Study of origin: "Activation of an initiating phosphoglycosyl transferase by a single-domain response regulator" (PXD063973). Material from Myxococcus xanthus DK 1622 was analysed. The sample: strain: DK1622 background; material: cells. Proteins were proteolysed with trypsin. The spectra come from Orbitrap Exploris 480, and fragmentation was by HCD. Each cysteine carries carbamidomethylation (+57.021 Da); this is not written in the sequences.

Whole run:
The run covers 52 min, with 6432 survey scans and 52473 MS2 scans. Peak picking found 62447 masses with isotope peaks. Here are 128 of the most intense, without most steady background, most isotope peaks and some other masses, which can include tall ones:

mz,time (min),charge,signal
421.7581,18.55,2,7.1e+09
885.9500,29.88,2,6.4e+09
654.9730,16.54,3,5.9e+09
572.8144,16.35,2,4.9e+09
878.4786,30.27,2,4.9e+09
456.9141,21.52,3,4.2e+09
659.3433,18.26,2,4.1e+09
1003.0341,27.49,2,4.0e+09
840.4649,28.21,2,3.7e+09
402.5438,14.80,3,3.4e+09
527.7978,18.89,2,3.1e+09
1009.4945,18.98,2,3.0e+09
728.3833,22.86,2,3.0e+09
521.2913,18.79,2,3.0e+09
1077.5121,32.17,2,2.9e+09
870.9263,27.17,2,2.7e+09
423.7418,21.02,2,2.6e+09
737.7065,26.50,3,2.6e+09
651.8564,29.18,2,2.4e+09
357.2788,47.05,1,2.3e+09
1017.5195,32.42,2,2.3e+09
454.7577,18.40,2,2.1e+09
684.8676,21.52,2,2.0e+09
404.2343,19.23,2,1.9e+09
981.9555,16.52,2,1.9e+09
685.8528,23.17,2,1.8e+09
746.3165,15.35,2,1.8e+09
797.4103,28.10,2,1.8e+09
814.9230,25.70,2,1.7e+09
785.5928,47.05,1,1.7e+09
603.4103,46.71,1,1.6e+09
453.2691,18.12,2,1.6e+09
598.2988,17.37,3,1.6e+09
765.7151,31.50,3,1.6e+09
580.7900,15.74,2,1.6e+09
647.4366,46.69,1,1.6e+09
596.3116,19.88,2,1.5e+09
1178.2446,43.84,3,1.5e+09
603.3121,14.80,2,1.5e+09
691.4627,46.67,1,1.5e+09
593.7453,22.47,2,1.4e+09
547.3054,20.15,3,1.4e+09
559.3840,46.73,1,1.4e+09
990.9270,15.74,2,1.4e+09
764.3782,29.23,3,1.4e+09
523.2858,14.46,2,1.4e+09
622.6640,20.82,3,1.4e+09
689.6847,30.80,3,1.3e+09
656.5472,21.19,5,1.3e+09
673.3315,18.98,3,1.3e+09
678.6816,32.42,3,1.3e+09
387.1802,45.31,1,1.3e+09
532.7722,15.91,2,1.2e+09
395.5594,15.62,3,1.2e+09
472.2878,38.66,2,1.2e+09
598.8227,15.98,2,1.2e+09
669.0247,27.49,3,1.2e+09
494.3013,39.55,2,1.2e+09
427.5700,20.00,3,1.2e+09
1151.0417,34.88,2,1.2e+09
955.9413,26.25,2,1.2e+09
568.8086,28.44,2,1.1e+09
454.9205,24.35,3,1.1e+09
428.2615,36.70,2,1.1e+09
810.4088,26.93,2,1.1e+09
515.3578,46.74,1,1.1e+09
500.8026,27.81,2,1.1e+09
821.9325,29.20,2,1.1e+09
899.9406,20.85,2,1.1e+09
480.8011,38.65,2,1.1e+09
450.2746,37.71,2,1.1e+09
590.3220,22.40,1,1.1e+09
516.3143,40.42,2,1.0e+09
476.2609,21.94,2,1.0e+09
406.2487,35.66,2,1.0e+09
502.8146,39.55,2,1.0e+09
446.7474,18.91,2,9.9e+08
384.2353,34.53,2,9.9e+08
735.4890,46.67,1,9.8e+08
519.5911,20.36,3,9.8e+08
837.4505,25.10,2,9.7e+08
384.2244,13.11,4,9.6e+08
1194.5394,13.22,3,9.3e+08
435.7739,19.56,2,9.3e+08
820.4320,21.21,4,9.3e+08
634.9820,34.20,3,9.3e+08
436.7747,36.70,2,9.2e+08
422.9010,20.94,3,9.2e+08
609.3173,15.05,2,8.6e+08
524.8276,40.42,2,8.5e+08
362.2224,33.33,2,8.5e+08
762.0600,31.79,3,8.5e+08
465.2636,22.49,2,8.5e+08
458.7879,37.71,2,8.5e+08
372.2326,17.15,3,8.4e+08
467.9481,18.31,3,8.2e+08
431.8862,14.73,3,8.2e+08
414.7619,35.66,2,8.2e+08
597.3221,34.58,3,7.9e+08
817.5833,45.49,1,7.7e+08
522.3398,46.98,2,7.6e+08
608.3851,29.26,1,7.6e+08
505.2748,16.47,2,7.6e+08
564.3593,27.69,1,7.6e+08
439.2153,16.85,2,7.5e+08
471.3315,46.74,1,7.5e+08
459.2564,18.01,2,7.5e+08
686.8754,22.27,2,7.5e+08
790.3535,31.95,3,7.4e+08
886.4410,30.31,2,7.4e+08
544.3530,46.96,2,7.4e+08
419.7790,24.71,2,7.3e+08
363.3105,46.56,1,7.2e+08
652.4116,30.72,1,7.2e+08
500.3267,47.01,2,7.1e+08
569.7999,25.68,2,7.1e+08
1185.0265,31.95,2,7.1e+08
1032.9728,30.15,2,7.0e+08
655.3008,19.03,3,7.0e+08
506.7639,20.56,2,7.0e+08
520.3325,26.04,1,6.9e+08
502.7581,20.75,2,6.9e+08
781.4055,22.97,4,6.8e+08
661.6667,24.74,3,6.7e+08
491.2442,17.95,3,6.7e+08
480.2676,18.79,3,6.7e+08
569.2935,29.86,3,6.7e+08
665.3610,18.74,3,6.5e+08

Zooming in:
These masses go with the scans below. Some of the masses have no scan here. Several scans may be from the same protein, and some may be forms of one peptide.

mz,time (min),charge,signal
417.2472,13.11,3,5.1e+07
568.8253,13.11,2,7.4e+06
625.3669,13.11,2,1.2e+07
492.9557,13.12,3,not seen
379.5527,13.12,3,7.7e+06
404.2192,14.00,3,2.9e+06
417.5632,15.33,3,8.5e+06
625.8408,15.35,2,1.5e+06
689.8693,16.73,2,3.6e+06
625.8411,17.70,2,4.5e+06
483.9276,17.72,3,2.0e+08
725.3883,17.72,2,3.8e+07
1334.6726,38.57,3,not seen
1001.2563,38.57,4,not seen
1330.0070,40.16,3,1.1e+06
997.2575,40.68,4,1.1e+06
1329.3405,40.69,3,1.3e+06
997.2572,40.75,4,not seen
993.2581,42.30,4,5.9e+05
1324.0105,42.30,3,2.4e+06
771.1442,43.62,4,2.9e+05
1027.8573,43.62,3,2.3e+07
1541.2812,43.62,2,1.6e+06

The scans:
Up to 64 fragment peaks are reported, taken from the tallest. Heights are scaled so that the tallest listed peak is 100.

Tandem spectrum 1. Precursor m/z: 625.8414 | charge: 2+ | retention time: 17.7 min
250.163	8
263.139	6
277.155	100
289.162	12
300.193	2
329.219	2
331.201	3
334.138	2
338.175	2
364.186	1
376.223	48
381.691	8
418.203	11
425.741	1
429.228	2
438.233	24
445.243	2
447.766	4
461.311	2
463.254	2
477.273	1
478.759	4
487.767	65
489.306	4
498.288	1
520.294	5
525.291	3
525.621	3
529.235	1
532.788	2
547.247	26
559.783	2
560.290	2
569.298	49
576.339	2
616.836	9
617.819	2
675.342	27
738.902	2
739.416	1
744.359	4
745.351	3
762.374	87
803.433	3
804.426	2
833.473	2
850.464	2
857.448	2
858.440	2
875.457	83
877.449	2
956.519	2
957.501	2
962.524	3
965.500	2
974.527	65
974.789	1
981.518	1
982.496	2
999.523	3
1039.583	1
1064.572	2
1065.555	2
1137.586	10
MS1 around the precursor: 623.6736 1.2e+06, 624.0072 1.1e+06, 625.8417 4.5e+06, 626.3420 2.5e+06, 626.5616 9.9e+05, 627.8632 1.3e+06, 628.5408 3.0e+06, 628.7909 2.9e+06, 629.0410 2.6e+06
Peptide: IYVLSKEEGGR (high)
Identified fragments: 289.162 [y3 +GGR] | 418.203 [y4 +E] | 547.247 [y5 +E] | 675.342 [y6 +K] | 338.175 [y6^2+] | 762.374 [y7 +S] | 381.691 [y7^2+] | 875.457 [y8 +L] | 438.233 [y8^2+] | 974.527 [y9 +V] | 487.767 [y9^2+] | 1137.586 [y10 +Y] | 569.298 [y10^2+] | 277.155 [b2 +IY] | 376.223 [b3 +V] | 489.306 [b4 +L] | 576.339 [b5 +S] | 833.473 [b7 +KE] | 962.524 [b8 +E] | 529.235 [y5-H2O] | 744.359 [y7-H2O] | 745.351 [y7-NH3] | 857.448 [y8-H2O] | 858.440 [y8-NH3] | 429.228 [y8-H2O^2+] | 956.519 [y9-H2O] | 957.501 [y9-NH3] | 478.759 [y9-H2O^2+] | 560.290 [y10-H2O^2+] | 461.311 [a4] | 616.836 [p-H2O^2+] | 263.139 [YV internal] | 300.193 [VLS internal] | 329.219 [LSK internal] | 463.254 [YVLS internal]

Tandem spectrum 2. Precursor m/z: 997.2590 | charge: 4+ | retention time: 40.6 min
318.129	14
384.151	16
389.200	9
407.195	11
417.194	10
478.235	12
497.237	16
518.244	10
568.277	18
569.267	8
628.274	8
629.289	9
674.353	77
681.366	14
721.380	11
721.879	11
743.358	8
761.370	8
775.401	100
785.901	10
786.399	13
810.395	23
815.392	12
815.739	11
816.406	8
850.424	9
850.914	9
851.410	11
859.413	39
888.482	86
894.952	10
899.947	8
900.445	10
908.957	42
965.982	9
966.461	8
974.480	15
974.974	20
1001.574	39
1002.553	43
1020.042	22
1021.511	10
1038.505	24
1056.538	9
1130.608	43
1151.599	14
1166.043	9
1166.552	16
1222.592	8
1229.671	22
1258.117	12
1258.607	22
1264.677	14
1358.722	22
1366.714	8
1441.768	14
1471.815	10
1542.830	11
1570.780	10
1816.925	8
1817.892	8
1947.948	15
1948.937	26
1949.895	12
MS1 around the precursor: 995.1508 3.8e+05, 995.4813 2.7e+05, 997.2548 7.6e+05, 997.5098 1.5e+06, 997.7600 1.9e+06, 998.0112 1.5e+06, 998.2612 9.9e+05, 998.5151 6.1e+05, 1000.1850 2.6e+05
Peptide: TTDVTGSVKLPENVEM[+15.9949]VMPGDNIAIEVELITPVAMEK (fairly high)
Identified fragments: 407.195 [y3 +MEK] | 478.235 [y4 +A] | 674.353 [y6 +PV] | 775.401 [y7 +T] | 888.482 [y8 +I] | 1001.574 [y9 +L] | 1130.608 [y10 +E] | 1229.671 [y11 +V] | 1358.722 [y12 +E] | 1471.815 [y13 +I] | 1542.830 [y14 +A] | 1020.042 [y19^2+] | 318.129 [b3 +TTD] | 417.194 [b4 +V] | 518.244 [b5 +T] | 761.370 [b8 +GSV] | 1002.553 [b10 +KL] | 1441.768 [b14] | 721.380 [b14^2+] | 1570.780 [b15 +E] | 785.901 [b15^2+] | 859.413 [b16^2+ +M[+15.9949]] | 1816.925 [b17 +V] | 908.957 [b17^2+] | 1947.948 [b18 +M] | 974.480 [b18^2+] | 1166.043 [b22^2+] | 1222.592 [b23^2+ +I] | 1258.117 [b24^2+ +A] | 743.358 [b8-H2O] | 850.424 [b16-H2O^2+] | 850.914 [b16-NH3^2+] | 899.947 [b17-H2O^2+] | 900.445 [b17-NH3^2+] | 389.200 [a4] | 384.151 [PGDN internal] | 497.237 [PGDNI internal] | 721.879 [b14^2+ 13C] | 786.399 [b15^2+ 13C] | 851.410 [b16-NH3^2+ 13C] | 974.974 [b18^2+ 13C] | 1166.552 [b22^2+ 13C] | 1948.937 [b18 13C]

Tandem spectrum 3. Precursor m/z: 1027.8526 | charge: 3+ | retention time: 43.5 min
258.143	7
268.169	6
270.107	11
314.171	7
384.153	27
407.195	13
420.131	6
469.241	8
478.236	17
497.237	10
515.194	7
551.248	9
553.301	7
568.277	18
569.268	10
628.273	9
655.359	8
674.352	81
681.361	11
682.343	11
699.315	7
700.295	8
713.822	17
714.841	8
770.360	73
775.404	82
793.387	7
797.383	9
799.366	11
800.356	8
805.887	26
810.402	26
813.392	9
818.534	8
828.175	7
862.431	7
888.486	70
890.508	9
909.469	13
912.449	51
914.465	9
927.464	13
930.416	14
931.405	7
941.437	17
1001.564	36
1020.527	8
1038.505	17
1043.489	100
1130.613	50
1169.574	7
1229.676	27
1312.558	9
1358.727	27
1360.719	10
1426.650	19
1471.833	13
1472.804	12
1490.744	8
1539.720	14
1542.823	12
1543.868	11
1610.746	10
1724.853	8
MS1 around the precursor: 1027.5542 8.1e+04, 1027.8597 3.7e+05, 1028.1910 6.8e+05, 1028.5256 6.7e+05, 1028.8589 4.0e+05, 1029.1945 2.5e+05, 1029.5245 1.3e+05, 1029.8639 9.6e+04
Relative to scan 2, this peptide measures about 904.47 Da lighter. Recurring here: that scan's y7, y8, y9, y10, y11, y12, y13 and y14. Shifted by that mass: scan 2's b17 to 912.449 (b8 here), b18 to 1043.489 (b9 here).
Peptide: LPENVEMVMPGDNIAIEVELITPVAMEK (high)
Identified fragments: 407.195 [y3 +MEK] | 478.236 [y4 +A] | 674.352 [y6 +PV] | 775.404 [y7 +T] | 888.486 [y8 +I] | 1001.564 [y9 +L] | 1130.613 [y10 +E] | 1229.676 [y11 +V] | 1358.727 [y12 +E] | 1471.833 [y13 +I] | 1542.823 [y14 +A] | 553.301 [b5] | 682.343 [b6 +E] | 813.392 [b7 +M] | 912.449 [b8 +V] | 1043.489 [b9 +M] | 1426.650 [b13] | 1539.720 [b14 +I] | 1610.746 [b15 +A] | 258.143 [y2-H2O] | 270.107 [PGD internal] | 314.171 [AIE internal] | 384.153 [PGDN internal] | 497.237 [PGDNI internal] | 700.295 [PENVEM internal]

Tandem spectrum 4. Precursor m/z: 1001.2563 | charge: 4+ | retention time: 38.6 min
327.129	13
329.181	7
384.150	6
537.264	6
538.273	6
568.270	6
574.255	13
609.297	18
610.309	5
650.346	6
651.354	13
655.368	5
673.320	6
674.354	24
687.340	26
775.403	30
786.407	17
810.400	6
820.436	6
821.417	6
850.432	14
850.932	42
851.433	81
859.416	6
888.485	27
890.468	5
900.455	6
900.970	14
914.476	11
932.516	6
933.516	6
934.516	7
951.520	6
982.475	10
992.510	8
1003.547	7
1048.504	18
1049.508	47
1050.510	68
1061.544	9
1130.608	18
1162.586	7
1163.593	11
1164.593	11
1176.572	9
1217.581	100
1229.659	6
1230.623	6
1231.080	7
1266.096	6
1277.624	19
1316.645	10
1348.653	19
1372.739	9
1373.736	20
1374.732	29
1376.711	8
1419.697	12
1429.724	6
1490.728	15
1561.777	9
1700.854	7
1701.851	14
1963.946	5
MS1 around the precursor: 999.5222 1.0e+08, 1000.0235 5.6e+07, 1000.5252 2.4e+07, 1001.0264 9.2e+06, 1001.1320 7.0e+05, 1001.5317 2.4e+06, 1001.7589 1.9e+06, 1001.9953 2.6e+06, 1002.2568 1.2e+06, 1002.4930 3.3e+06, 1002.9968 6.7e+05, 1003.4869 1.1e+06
Relative to scan 2, this peptide measures about 15.99 Da heavier. Shared peaks include that scan's b16^2+, y6, y7, y8, y10 and y11. Moved by the same mass, divided by the ion's charge: that scan's b18 to 1963.946, b18^2+ to 982.475, b24^2+ to 1266.096.
Peptide: TTDVTGSVKLPENVEM[+15.9949]VM[+15.9949]PGDNIAIEVELITPVAMEK (low)
Identified fragments: 674.354 [y6] | 775.403 [y7 +T] | 888.485 [y8 +I] | 1130.608 [y10 +EL] | 1229.659 [y11 +V] | 859.416 [b16^2+] | 1963.946 [b18 +VM[+15.9949]] | 982.475 [b18^2+] | 1266.096 [b24^2+] | 900.455 [b17-NH3^2+] | 1050.510 [b20-H2O^2+] | 384.150 [PGDN internal] | 568.270 [PGDNIA internal]

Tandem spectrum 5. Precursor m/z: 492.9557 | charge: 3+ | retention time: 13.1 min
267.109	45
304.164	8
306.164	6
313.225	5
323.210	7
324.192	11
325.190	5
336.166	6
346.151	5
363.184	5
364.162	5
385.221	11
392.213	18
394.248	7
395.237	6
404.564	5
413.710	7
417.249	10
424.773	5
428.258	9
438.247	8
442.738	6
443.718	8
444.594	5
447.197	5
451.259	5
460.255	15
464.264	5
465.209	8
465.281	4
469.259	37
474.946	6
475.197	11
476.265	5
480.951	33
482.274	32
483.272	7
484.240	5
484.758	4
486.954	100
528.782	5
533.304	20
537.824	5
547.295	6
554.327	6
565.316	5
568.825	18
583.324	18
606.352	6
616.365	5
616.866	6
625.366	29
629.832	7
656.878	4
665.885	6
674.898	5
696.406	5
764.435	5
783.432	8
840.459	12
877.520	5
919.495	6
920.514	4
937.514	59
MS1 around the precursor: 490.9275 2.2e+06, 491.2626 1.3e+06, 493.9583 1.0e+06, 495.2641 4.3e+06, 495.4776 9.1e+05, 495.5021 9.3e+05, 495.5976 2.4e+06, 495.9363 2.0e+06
Peptide: QVLAKPGSITPHTK (high)
Identified fragments: 385.221 [y3 +HTK] | 482.274 [y4 +P] | 583.324 [y5 +T] | 696.406 [y6 +I] | 783.432 [y7 +S] | 840.459 [y8 +G] | 937.514 [y9 +P] | 469.259 [y9^2+] | 533.304 [y10^2+ +K] | 568.825 [y11^2+ +A] | 625.366 [y12^2+ +L] | 417.249 [y12^3+] | 674.898 [y13^2+ +V] | 665.885 [b13^2+] | 464.264 [y4-H2O] | 565.316 [y5-H2O] | 919.495 [y9-H2O] | 460.255 [y9-H2O^2+] | 616.365 [y12-H2O^2+] | 323.210 [b3-H2O] | 324.192 [b3-NH3] | 394.248 [b4-H2O] | 764.435 [b8-NH3] | 877.520 [b9-NH3] | 537.824 [b11-H2O^2+] | 606.352 [b12-H2O^2+] | 656.878 [b13-H2O^2+] | 313.225 [a3] | 486.954 [p-H2O^3+] | 336.166 [TPH internal] | 616.866 [y12-H2O^2+ 13C]

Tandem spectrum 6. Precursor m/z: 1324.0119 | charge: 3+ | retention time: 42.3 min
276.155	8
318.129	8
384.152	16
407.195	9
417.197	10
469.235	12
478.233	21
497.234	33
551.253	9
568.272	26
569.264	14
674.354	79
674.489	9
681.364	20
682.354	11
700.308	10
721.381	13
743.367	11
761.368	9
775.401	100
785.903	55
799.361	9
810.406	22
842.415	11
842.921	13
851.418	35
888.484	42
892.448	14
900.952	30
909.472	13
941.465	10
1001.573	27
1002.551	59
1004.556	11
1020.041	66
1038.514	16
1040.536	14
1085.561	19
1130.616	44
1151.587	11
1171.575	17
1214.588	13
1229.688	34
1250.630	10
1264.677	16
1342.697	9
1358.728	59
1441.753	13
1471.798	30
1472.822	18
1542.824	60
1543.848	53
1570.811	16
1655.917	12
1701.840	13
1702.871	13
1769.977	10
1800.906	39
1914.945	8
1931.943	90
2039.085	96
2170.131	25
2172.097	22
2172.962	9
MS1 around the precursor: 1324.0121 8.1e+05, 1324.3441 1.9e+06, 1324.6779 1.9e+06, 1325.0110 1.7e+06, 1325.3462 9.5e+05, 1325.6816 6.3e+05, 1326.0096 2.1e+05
Relative to scan 2, this peptide measures about 15.99 Da lighter. Recurring here: that scan's y8, y9, y10, y11, y12, y13, y14 and y19^2+. Moved by the same mass, divided by the ion's charge: scan 2's b16^2+ to 851.418, b17 to 1800.906, b17^2+ to 900.952, b18 to 1931.943, b23^2+ to 1214.588.
Peptide: TTDVTGSVKLPENVEMVMPGDNIAIEVELITPVAMEK (high)
Identified fragments: 276.155 [y2 +EK] | 407.195 [y3 +M] | 478.233 [y4 +A] | 674.354 [y6 +PV] | 775.401 [y7 +T] | 888.484 [y8 +I] | 1001.573 [y9 +L] | 1130.616 [y10 +E] | 1229.688 [y11 +V] | 1358.728 [y12 +E] | 1471.798 [y13 +I] | 1542.824 [y14 +A] | 1655.917 [y15 +I] | 1769.977 [y16 +N] | 2039.085 [y19 +PGD] | 1020.041 [y19^2+] | 2170.131 [y20 +M] | 1085.561 [y20^2+] | 318.129 [b3 +TTD] | 417.197 [b4 +V] | 761.368 [b8] | 1002.551 [b10 +KL] | 1342.697 [b13 +PEN] | 1441.753 [b14 +V] | 721.381 [b14^2+] | 1570.811 [b15 +E] | 785.903 [b15^2+] | 1701.840 [b16 +M] | 851.418 [b16^2+] | 1800.906 [b17 +V] | 900.952 [b17^2+] | 1931.943 [b18 +M] | 1214.588 [b23^2+] | 743.367 [b8-H2O] | 842.415 [b16-H2O^2+] | 842.921 [b16-NH3^2+] | 892.448 [b17-NH3^2+] | 1914.945 [b18-NH3] | 384.152 [PGDN internal] | 497.234 [PGDNI internal] | 568.272 [PGDNIA internal]

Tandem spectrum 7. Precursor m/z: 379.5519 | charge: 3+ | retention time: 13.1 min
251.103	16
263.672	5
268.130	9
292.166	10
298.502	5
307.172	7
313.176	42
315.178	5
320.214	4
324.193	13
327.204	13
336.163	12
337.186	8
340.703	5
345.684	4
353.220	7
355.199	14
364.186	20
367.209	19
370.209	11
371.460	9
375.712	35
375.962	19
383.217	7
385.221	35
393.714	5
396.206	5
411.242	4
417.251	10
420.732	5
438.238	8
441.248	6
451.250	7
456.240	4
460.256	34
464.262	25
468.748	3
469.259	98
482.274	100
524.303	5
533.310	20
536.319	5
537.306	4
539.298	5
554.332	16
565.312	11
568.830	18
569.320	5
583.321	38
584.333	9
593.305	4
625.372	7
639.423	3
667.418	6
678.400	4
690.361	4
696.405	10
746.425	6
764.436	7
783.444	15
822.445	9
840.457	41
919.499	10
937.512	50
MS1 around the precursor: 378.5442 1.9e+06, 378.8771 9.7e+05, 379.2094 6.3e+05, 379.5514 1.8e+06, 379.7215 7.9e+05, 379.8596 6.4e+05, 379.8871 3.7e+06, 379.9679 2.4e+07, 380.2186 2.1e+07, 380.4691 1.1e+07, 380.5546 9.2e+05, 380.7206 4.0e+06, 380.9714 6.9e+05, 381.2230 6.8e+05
Against scan 5, this peptide measures about 340.21 Da lighter. Shared peaks include scan 5's y4, y5, y6, y7, y8, y9, y9^2+ and y10^2+.
Peptide: AKPGSITPHTK (high)
Identified fragments: 385.221 [y3 +HTK] | 482.274 [y4 +P] | 583.321 [y5 +T] | 292.166 [y5^2+] | 696.405 [y6 +I] | 783.444 [y7 +S] | 840.457 [y8 +G] | 420.732 [y8^2+] | 937.512 [y9 +P] | 469.259 [y9^2+] | 313.176 [y9^3+] | 533.310 [y10^2+ +K] | 441.248 [b5] | 554.332 [b6 +I] | 367.209 [y3-H2O] | 464.262 [y4-H2O] | 565.312 [y5-H2O] | 678.400 [y6-H2O] | 383.217 [y7-H2O^2+] | 822.445 [y8-H2O] | 919.499 [y9-H2O] | 460.256 [y9-H2O^2+] | 524.303 [y10-H2O^2+] | 337.186 [b4-NH3] | 536.319 [b6-H2O] | 537.306 [b6-NH3] | 568.830 [p^2+] | 355.199 [PGSI internal] | 370.209 [KPGS internal]

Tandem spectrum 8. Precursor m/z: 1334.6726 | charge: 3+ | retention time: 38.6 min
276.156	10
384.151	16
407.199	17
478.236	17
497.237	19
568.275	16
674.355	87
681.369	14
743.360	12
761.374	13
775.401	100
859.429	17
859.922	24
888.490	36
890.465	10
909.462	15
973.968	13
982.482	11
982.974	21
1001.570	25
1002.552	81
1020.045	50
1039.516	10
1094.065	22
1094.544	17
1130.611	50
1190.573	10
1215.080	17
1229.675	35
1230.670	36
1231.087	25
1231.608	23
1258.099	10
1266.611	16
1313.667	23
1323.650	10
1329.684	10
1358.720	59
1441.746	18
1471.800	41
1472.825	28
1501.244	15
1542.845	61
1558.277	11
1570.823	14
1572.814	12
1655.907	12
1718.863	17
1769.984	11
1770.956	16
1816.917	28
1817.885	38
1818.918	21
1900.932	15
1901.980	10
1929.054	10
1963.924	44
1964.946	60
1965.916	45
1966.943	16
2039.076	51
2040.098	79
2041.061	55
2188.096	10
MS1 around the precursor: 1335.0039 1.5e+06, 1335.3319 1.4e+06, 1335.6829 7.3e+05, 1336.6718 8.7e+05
Compared with scan 2, the neutral mass is about 15.99 Da heavier. Recurring here: scan 2's y8, y9, y10, y11, y12, y13, y14 and y19^2+. Moved by the same mass, divided by the ion's charge: that scan's b18 to 1963.924, b18^2+ to 982.482.
Peptide: TTDVTGSVKLPENVEM[+15.9949]VM[+15.9949]PGDNIAIEVELITPVAMEK (high)
Identified fragments: 276.156 [y2 +EK] | 407.199 [y3 +M] | 478.236 [y4 +A] | 674.355 [y6 +PV] | 775.401 [y7 +T] | 888.490 [y8 +I] | 1001.570 [y9 +L] | 1130.611 [y10 +E] | 1229.675 [y11 +V] | 1358.720 [y12 +E] | 1471.800 [y13 +I] | 1542.845 [y14 +A] | 1655.907 [y15 +I] | 1769.984 [y16 +N] | 2039.076 [y19 +PGD] | 1020.045 [y19^2+] | 761.374 [b8] | 1002.552 [b10 +KL] | 1441.746 [b14] | 1570.823 [b15 +E] | 859.429 [b16^2+ +M[+15.9949]] | 1816.917 [b17 +V] | 1963.924 [b18 +M[+15.9949]] | 982.482 [b18^2+] | 1501.244 [b28^2+] | 743.360 [b8-H2O] | 973.968 [b18-NH3^2+] | 1313.667 [b25-H2O^2+] | 384.151 [PGDN internal] | 497.237 [PGDNI internal] | 568.275 [PGDNIA internal] | 1230.670 [y11 13C]

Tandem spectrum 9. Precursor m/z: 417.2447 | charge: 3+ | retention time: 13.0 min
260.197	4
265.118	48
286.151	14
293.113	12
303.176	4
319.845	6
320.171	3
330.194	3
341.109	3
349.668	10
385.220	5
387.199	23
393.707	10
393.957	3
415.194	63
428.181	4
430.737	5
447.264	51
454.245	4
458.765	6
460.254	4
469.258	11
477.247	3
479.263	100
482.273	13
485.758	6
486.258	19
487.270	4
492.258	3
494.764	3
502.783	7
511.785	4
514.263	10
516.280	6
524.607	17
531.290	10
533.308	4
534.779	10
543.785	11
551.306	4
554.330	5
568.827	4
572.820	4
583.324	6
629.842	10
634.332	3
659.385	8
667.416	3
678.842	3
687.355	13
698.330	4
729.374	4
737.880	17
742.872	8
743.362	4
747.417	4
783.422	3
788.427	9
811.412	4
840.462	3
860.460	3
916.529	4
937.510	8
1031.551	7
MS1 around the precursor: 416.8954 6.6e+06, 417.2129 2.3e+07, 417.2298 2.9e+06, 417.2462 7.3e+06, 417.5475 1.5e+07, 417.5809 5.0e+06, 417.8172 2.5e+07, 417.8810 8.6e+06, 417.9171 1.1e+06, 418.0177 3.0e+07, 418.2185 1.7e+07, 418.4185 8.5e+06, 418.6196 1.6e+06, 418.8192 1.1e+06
Relative to scan 7, this peptide measures about 113.08 Da heavier. The two peak together, so the shorter may have broken off the longer in the ion source. Recurring here: scan 7's y3, y4, y5, y8, y9, y9^2+ and y10^2+. Shifted by that mass: scan 7's b5 to 554.330 (b6 here), b6 to 667.416 (b7 here).
Peptide: LAKPGSITPHTK (fairly high)
Identified fragments: 385.220 [y3 +HTK] | 482.273 [y4 +P] | 583.324 [y5 +T] | 840.462 [y8 +GSI] | 937.510 [y9 +P] | 469.258 [y9^2+] | 533.308 [y10^2+ +K] | 568.827 [y11^2+ +A] | 554.330 [b6] | 667.416 [b7 +I] | 460.254 [y9-H2O^2+]

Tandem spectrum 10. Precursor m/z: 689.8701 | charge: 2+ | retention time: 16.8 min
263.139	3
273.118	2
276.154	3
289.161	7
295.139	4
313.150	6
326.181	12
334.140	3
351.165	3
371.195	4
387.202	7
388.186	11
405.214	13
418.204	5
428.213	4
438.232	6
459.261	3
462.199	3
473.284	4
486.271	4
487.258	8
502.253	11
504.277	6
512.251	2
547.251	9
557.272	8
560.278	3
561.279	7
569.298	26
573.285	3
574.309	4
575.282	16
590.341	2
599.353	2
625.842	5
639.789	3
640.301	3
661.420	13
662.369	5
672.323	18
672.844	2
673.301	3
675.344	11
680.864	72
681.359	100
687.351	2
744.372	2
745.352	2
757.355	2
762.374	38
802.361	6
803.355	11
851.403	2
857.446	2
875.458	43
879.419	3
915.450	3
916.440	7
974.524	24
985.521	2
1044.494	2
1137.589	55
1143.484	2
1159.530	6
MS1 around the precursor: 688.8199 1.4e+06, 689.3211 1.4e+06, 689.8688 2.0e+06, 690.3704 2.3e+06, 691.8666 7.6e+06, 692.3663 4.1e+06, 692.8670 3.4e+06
Relative to scan 1, the neutral mass is about 128.06 Da heavier. Shared peaks include scan 1's y5, y6, y7, y8, y8^2+, y9, y10 and y10^2+. Shifted by that mass: scan 1's b2 to 405.214 (b3 here), b3 to 504.277 (b4 here).
Peptide: QIYVLSKEEGGR (high)
Identified fragments: 289.161 [y3 +GGR] | 418.204 [y4 +E] | 547.251 [y5 +E] | 675.344 [y6 +K] | 762.374 [y7 +S] | 875.458 [y8 +L] | 438.232 [y8^2+] | 974.524 [y9 +V] | 1137.589 [y10 +Y] | 569.298 [y10^2+] | 625.842 [y11^2+ +I] | 405.214 [b3 +QIY] | 504.277 [b4 +V] | 574.309 [b10^2+] | 745.352 [y7-NH3] | 857.446 [y8-H2O] | 387.202 [b3-H2O] | 388.186 [b3-NH3] | 486.271 [b4-H2O] | 487.258 [b4-NH3] | 599.353 [b5-H2O] | 680.864 [p-H2O^2+] | 681.359 [p-NH3^2+] | 263.139 [YV internal]

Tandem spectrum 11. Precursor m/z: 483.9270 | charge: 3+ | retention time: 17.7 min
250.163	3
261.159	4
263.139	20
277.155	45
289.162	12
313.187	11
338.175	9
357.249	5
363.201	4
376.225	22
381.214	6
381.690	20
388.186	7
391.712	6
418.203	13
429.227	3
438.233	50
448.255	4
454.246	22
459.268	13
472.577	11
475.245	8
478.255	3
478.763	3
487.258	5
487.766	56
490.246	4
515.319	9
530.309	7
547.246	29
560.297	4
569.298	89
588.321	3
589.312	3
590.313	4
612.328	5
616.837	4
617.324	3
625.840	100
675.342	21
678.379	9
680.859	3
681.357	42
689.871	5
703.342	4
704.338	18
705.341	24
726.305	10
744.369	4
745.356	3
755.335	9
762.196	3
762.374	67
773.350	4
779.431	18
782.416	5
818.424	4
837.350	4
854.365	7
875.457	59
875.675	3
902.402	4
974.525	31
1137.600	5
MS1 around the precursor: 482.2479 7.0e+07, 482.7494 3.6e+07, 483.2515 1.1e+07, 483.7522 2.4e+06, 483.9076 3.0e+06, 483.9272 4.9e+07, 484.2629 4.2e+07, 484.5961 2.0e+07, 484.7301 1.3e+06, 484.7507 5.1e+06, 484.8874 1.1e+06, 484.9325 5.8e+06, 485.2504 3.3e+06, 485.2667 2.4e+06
Compared with scan 10, this peptide measures about 71.03 Da heavier. Recurring here: that scan's y5, y6, y7, y8, y8^2+, y9, y10^2+ and y11^2+.
Peptide: AQIYVLSKEEGGR (high)
Identified fragments: 289.162 [y3 +GGR] | 418.203 [y4 +E] | 547.246 [y5 +E] | 675.342 [y6 +K] | 338.175 [y6^2+] | 762.374 [y7 +S] | 381.690 [y7^2+] | 875.457 [y8 +L] | 438.233 [y8^2+] | 974.525 [y9 +V] | 487.766 [y9^2+] | 569.298 [y10^2+ +Y] | 625.840 [y11^2+ +I] | 689.871 [y12^2+ +Q] | 313.187 [b3 +AQI] | 744.369 [y7-H2O] | 429.227 [y8-H2O^2+] | 478.763 [y9-H2O^2+] | 560.297 [y10-H2O^2+] | 616.837 [y11-H2O^2+] | 617.324 [y11-NH3^2+] | 680.859 [y12-H2O^2+] | 681.357 [y12-NH3^2+] | 478.255 [p-NH3^3+] | 263.139 [YV internal] | 277.155 [IY internal] | 376.225 [IYV internal]
Probable co-eluting peptide: GMTYSAPIK [z=2] - 357.249 [y3] | 515.319 [y5] | 678.379 [y6] | 779.431 [y7]

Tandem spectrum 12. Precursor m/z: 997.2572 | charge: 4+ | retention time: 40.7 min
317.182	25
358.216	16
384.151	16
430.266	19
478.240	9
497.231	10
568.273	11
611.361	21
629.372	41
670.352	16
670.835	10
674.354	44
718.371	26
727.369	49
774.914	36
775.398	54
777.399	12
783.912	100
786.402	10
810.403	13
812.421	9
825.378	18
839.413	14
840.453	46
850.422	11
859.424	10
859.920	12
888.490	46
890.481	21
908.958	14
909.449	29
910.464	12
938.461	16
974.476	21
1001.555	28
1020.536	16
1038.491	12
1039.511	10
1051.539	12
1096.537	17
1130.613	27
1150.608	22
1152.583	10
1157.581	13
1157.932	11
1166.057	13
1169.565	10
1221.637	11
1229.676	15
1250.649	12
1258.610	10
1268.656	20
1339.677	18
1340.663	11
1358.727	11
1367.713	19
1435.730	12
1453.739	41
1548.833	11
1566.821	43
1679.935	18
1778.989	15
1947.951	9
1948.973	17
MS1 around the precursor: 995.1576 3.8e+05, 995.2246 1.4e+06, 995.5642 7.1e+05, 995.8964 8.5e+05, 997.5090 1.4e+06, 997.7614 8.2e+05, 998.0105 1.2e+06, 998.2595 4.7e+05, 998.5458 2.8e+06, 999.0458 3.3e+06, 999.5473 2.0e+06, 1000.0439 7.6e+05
Same precursor as scan 2 and at about the same time. Shared peaks include that scan's y4, y6, y7, y8, y9, y10, y11 and y12.
Peptide: TTDVTGSVKLPENVEM[+15.9949]VMPGDNIAIEVELITPVAMEK (fairly high)
Identified fragments: 478.240 [y4] | 674.354 [y6 +PV] | 775.398 [y7 +T] | 888.490 [y8 +I] | 1001.555 [y9 +L] | 1130.613 [y10 +E] | 1229.676 [y11 +V] | 1358.727 [y12 +E] | 859.424 [b16^2+] | 908.958 [b17^2+ +V] | 1947.951 [b18 +M] | 974.476 [b18^2+] | 1166.057 [b22^2+] | 777.399 [b15-NH3^2+] | 850.422 [b16-H2O^2+] | 384.151 [PGDN internal] | 568.273 [PGDNIA internal] | 859.920 [b16^2+ 13C]

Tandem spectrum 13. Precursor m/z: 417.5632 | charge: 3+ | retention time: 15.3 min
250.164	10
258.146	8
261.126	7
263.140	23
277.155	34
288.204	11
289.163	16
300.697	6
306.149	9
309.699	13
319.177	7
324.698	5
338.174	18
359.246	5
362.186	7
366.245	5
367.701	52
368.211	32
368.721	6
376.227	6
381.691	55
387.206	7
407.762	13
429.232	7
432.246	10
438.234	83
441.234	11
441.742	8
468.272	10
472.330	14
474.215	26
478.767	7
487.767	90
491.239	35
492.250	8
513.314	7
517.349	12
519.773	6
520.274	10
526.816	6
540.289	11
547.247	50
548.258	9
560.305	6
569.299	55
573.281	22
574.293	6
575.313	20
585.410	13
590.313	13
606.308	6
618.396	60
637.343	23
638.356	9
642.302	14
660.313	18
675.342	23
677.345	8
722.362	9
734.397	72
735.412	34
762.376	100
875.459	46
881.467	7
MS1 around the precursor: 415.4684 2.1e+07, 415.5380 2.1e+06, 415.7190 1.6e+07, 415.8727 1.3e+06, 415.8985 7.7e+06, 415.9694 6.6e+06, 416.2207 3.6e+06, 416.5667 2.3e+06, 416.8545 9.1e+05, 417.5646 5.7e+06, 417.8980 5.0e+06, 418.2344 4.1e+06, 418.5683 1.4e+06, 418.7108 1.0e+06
Same neutral mass as scan 1, at another charge, but 2 min earlier. The peaks in common include that scan's y6, y6^2+, y7, y7^2+, y8, y8^2+, y9^2+ and y10^2+.
Peptide: IYVLSKEEGGR (high)
Identified fragments: 289.163 [y3 +GGR] | 547.247 [y5 +EE] | 675.342 [y6 +K] | 338.174 [y6^2+] | 762.376 [y7 +S] | 381.691 [y7^2+] | 875.459 [y8 +L] | 438.234 [y8^2+] | 487.767 [y9^2+ +V] | 569.299 [y10^2+ +Y] | 277.155 [b2 +IY] | 376.227 [b3 +V] | 429.232 [y8-H2O^2+] | 478.767 [y9-H2O^2+] | 258.146 [KE internal] | 263.140 [YV internal]

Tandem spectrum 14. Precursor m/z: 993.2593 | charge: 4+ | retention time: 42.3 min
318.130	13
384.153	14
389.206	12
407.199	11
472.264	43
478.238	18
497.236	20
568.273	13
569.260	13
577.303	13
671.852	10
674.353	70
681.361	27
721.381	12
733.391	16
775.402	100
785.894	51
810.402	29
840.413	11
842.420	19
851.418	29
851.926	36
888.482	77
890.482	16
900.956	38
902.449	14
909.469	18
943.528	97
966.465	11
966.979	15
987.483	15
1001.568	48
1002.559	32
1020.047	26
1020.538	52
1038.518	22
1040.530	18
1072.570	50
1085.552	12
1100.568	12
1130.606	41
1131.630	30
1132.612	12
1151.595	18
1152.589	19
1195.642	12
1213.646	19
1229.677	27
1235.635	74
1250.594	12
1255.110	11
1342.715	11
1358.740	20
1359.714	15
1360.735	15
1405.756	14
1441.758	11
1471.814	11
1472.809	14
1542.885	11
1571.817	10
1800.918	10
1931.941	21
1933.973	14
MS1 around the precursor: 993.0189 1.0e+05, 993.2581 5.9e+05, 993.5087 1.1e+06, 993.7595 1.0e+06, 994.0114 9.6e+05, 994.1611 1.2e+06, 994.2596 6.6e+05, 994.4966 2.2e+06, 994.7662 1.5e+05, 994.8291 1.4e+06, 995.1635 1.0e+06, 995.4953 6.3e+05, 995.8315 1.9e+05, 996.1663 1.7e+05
The same neutral mass as scan 6, at another charge and at about the same time. Recurring here: scan 6's y8, y9, y10, y11, y12, y13, y19^2+ and y20^2+.
Peptide: TTDVTGSVKLPENVEMVMPGDNIAIEVELITPVAMEK (high)
Identified fragments: 407.199 [y3 +MEK] | 478.238 [y4 +A] | 577.303 [y5 +V] | 674.353 [y6 +P] | 775.402 [y7 +T] | 888.482 [y8 +I] | 1001.568 [y9 +L] | 1130.606 [y10 +E] | 1229.677 [y11 +V] | 1358.740 [y12 +E] | 1471.814 [y13 +I] | 1020.047 [y19^2+] | 1085.552 [y20^2+ +M] | 1151.595 [y32^3+] | 318.130 [b3 +TTD] | 1002.559 [b10] | 671.852 [b13^2+ +PEN] | 1441.758 [b14 +V] | 721.381 [b14^2+] | 785.894 [b15^2+ +E] | 851.418 [b16^2+ +M] | 1800.918 [b17 +V] | 900.956 [b17^2+] | 1931.941 [b18 +M] | 966.465 [b18^2+] | 842.420 [b16-H2O^2+] | 384.153 [PGDN internal] | 497.236 [PGDNI internal] | 568.273 [PGDNIA internal] | 569.260 [PENVE internal] | 851.926 [b16^2+ 13C] | 1472.809 [y13 13C]
Probable co-eluting peptide: LQTEPGDVFLLCSDGLYEPLGVEGLMK [z=3] - 733.391 [y7] | 840.413 [b8] | 943.528 [y9] | 987.483 [b9] | 1072.570 [y10] | 1100.568 [b10] | 1213.646 [b11] | 1235.635 [y11]

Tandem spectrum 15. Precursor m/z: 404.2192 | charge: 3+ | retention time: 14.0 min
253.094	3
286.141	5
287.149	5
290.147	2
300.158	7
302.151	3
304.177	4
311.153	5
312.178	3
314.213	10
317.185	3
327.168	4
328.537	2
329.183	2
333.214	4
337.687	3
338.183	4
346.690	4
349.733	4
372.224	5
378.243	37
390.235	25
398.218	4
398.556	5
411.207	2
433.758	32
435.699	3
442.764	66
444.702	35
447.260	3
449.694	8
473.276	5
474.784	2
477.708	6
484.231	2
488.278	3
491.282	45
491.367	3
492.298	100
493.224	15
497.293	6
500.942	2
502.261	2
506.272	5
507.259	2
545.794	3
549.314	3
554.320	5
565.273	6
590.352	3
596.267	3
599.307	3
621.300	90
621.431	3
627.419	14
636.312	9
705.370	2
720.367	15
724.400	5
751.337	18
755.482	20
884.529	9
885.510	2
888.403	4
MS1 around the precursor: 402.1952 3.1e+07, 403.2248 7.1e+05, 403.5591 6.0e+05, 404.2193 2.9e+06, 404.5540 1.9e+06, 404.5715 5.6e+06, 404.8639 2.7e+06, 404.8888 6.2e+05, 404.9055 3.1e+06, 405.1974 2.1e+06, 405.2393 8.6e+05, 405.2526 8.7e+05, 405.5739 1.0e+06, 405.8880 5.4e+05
Peptide: FRTTDVTGSVK (high)
Identified fragments: 333.214 [y3 +SVK] | 390.235 [y4 +G] | 491.282 [y5 +T] | 590.352 [y6 +V] | 705.370 [y7 +D] | 304.177 [b2 +FR] | 506.272 [b4 +TT] | 621.300 [b5 +D] | 311.153 [b5^2+] | 720.367 [b6 +V] | 411.207 [b7^2+ +T] | 372.224 [y4-H2O] | 473.276 [y5-H2O] | 287.149 [b2-NH3] | 302.151 [b5-H2O^2+] | 398.218 [p-H2O^3+] | 398.556 [p-H2O^3+ 13C]

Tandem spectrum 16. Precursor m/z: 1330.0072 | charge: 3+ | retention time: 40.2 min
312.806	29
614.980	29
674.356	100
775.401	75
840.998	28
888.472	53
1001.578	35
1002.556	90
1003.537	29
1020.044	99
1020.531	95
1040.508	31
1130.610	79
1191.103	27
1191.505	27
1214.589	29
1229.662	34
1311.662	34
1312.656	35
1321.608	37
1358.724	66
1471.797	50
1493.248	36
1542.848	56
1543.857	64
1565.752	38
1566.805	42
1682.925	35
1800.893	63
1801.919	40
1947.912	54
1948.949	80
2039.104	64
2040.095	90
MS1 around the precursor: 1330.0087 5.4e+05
Peptide: TTDVTGSVKLPENVEMVM[+15.9949]PGDNIAIEVELITPVAMEK isolated at M+2 (low); else TTDVTGSVKLPENVEM[+15.9949]VMPGDNIAIEVELITPVAMEK isolated at M+2 (very low)
Same sequence; the site is what is uncertain.
Identified fragments, assuming the first: 674.356 [y6] | 775.401 [y7 +T] | 888.472 [y8 +I] | 1001.578 [y9 +L] | 1130.610 [y10 +E] | 1229.662 [y11 +V] | 1358.724 [y12 +E] | 1471.797 [y13 +I] | 1542.848 [y14 +A] | 2039.104 [y19] | 1020.044 [y19^2+] | 1002.556 [b10] | 1800.893 [b17] | 1947.912 [b18 +M[+15.9949]] | 1493.248 [b28^2+] | 1543.857 [y14 13C] | 2040.095 [y19 13C]

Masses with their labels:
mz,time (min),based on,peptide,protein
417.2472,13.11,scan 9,LAKPGSITPHTK,tuf1 (or a close relative)
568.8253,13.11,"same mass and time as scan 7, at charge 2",AKPGSITPHTK,tuf1 (or a close relative)
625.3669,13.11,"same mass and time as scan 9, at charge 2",LAKPGSITPHTK,tuf1 (or a close relative)
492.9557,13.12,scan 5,QVLAKPGSITPHTK,tuf1 (or a close relative)
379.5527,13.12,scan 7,AKPGSITPHTK,tuf1 (or a close relative)
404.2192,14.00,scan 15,FRTTDVTGSVK,tuf1 (or a close relative)
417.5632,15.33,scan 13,IYVLSKEEGGR,tuf1 (or a close relative)
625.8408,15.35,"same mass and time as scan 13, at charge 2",IYVLSKEEGGR,tuf1 (or a close relative)
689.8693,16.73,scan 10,QIYVLSKEEGGR,tuf1 (or a close relative)
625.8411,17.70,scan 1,IYVLSKEEGGR,tuf1 (or a close relative)
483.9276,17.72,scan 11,AQIYVLSKEEGGR,tuf1 (or a close relative)
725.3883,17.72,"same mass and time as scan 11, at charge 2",AQIYVLSKEEGGR,tuf1 (or a close relative)
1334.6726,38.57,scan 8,TTDVTGSVKLPENVEM[+15.9949]VM[+15.9949]PGDNIAIEVELITPVAMEK,tuf1 (or a close relative)
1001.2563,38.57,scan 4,TTDVTGSVKLPENVEM[+15.9949]VM[+15.9949]PGDNIAIEVELITPVAMEK (uncertain),"tuf1 (or a close relative), if the peptide is right"
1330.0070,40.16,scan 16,TTDVTGSVKLPENVEMVM[+15.9949]PGDNIAIEVELITPVAMEK isolated at M+2 (uncertain),"tuf1 (or a close relative), if the peptide is right"
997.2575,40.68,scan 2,TTDVTGSVKLPENVEM[+15.9949]VMPGDNIAIEVELITPVAMEK,tuf1 (or a close relative)
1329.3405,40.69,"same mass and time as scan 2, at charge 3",TTDVTGSVKLPENVEM[+15.9949]VMPGDNIAIEVELITPVAMEK,tuf1 (or a close relative)
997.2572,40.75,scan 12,TTDVTGSVKLPENVEM[+15.9949]VMPGDNIAIEVELITPVAMEK,tuf1 (or a close relative)
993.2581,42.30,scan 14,TTDVTGSVKLPENVEMVMPGDNIAIEVELITPVAMEK,tuf1 (or a close relative)
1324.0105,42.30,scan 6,TTDVTGSVKLPENVEMVMPGDNIAIEVELITPVAMEK,tuf1 (or a close relative)
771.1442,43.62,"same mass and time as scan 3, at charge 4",LPENVEMVMPGDNIAIEVELITPVAMEK,tuf1 (or a close relative)
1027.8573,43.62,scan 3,LPENVEMVMPGDNIAIEVELITPVAMEK,tuf1 (or a close relative)
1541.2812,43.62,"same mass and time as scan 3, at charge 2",LPENVEMVMPGDNIAIEVELITPVAMEK,tuf1 (or a close relative)

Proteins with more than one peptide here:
- Scans 1, 2, 3, 5, 6, 7, 8, 9, 10, 11, 12, 13, 14 and 15: 9 peptides of Elongation factor Tu 1 (tuf1, Q1D7V1). These scans cover residues 293-306, 309-321 and 335-373 of its 396 residues. Each could also come from a close relative. Scans 4 and 16 may belong here too.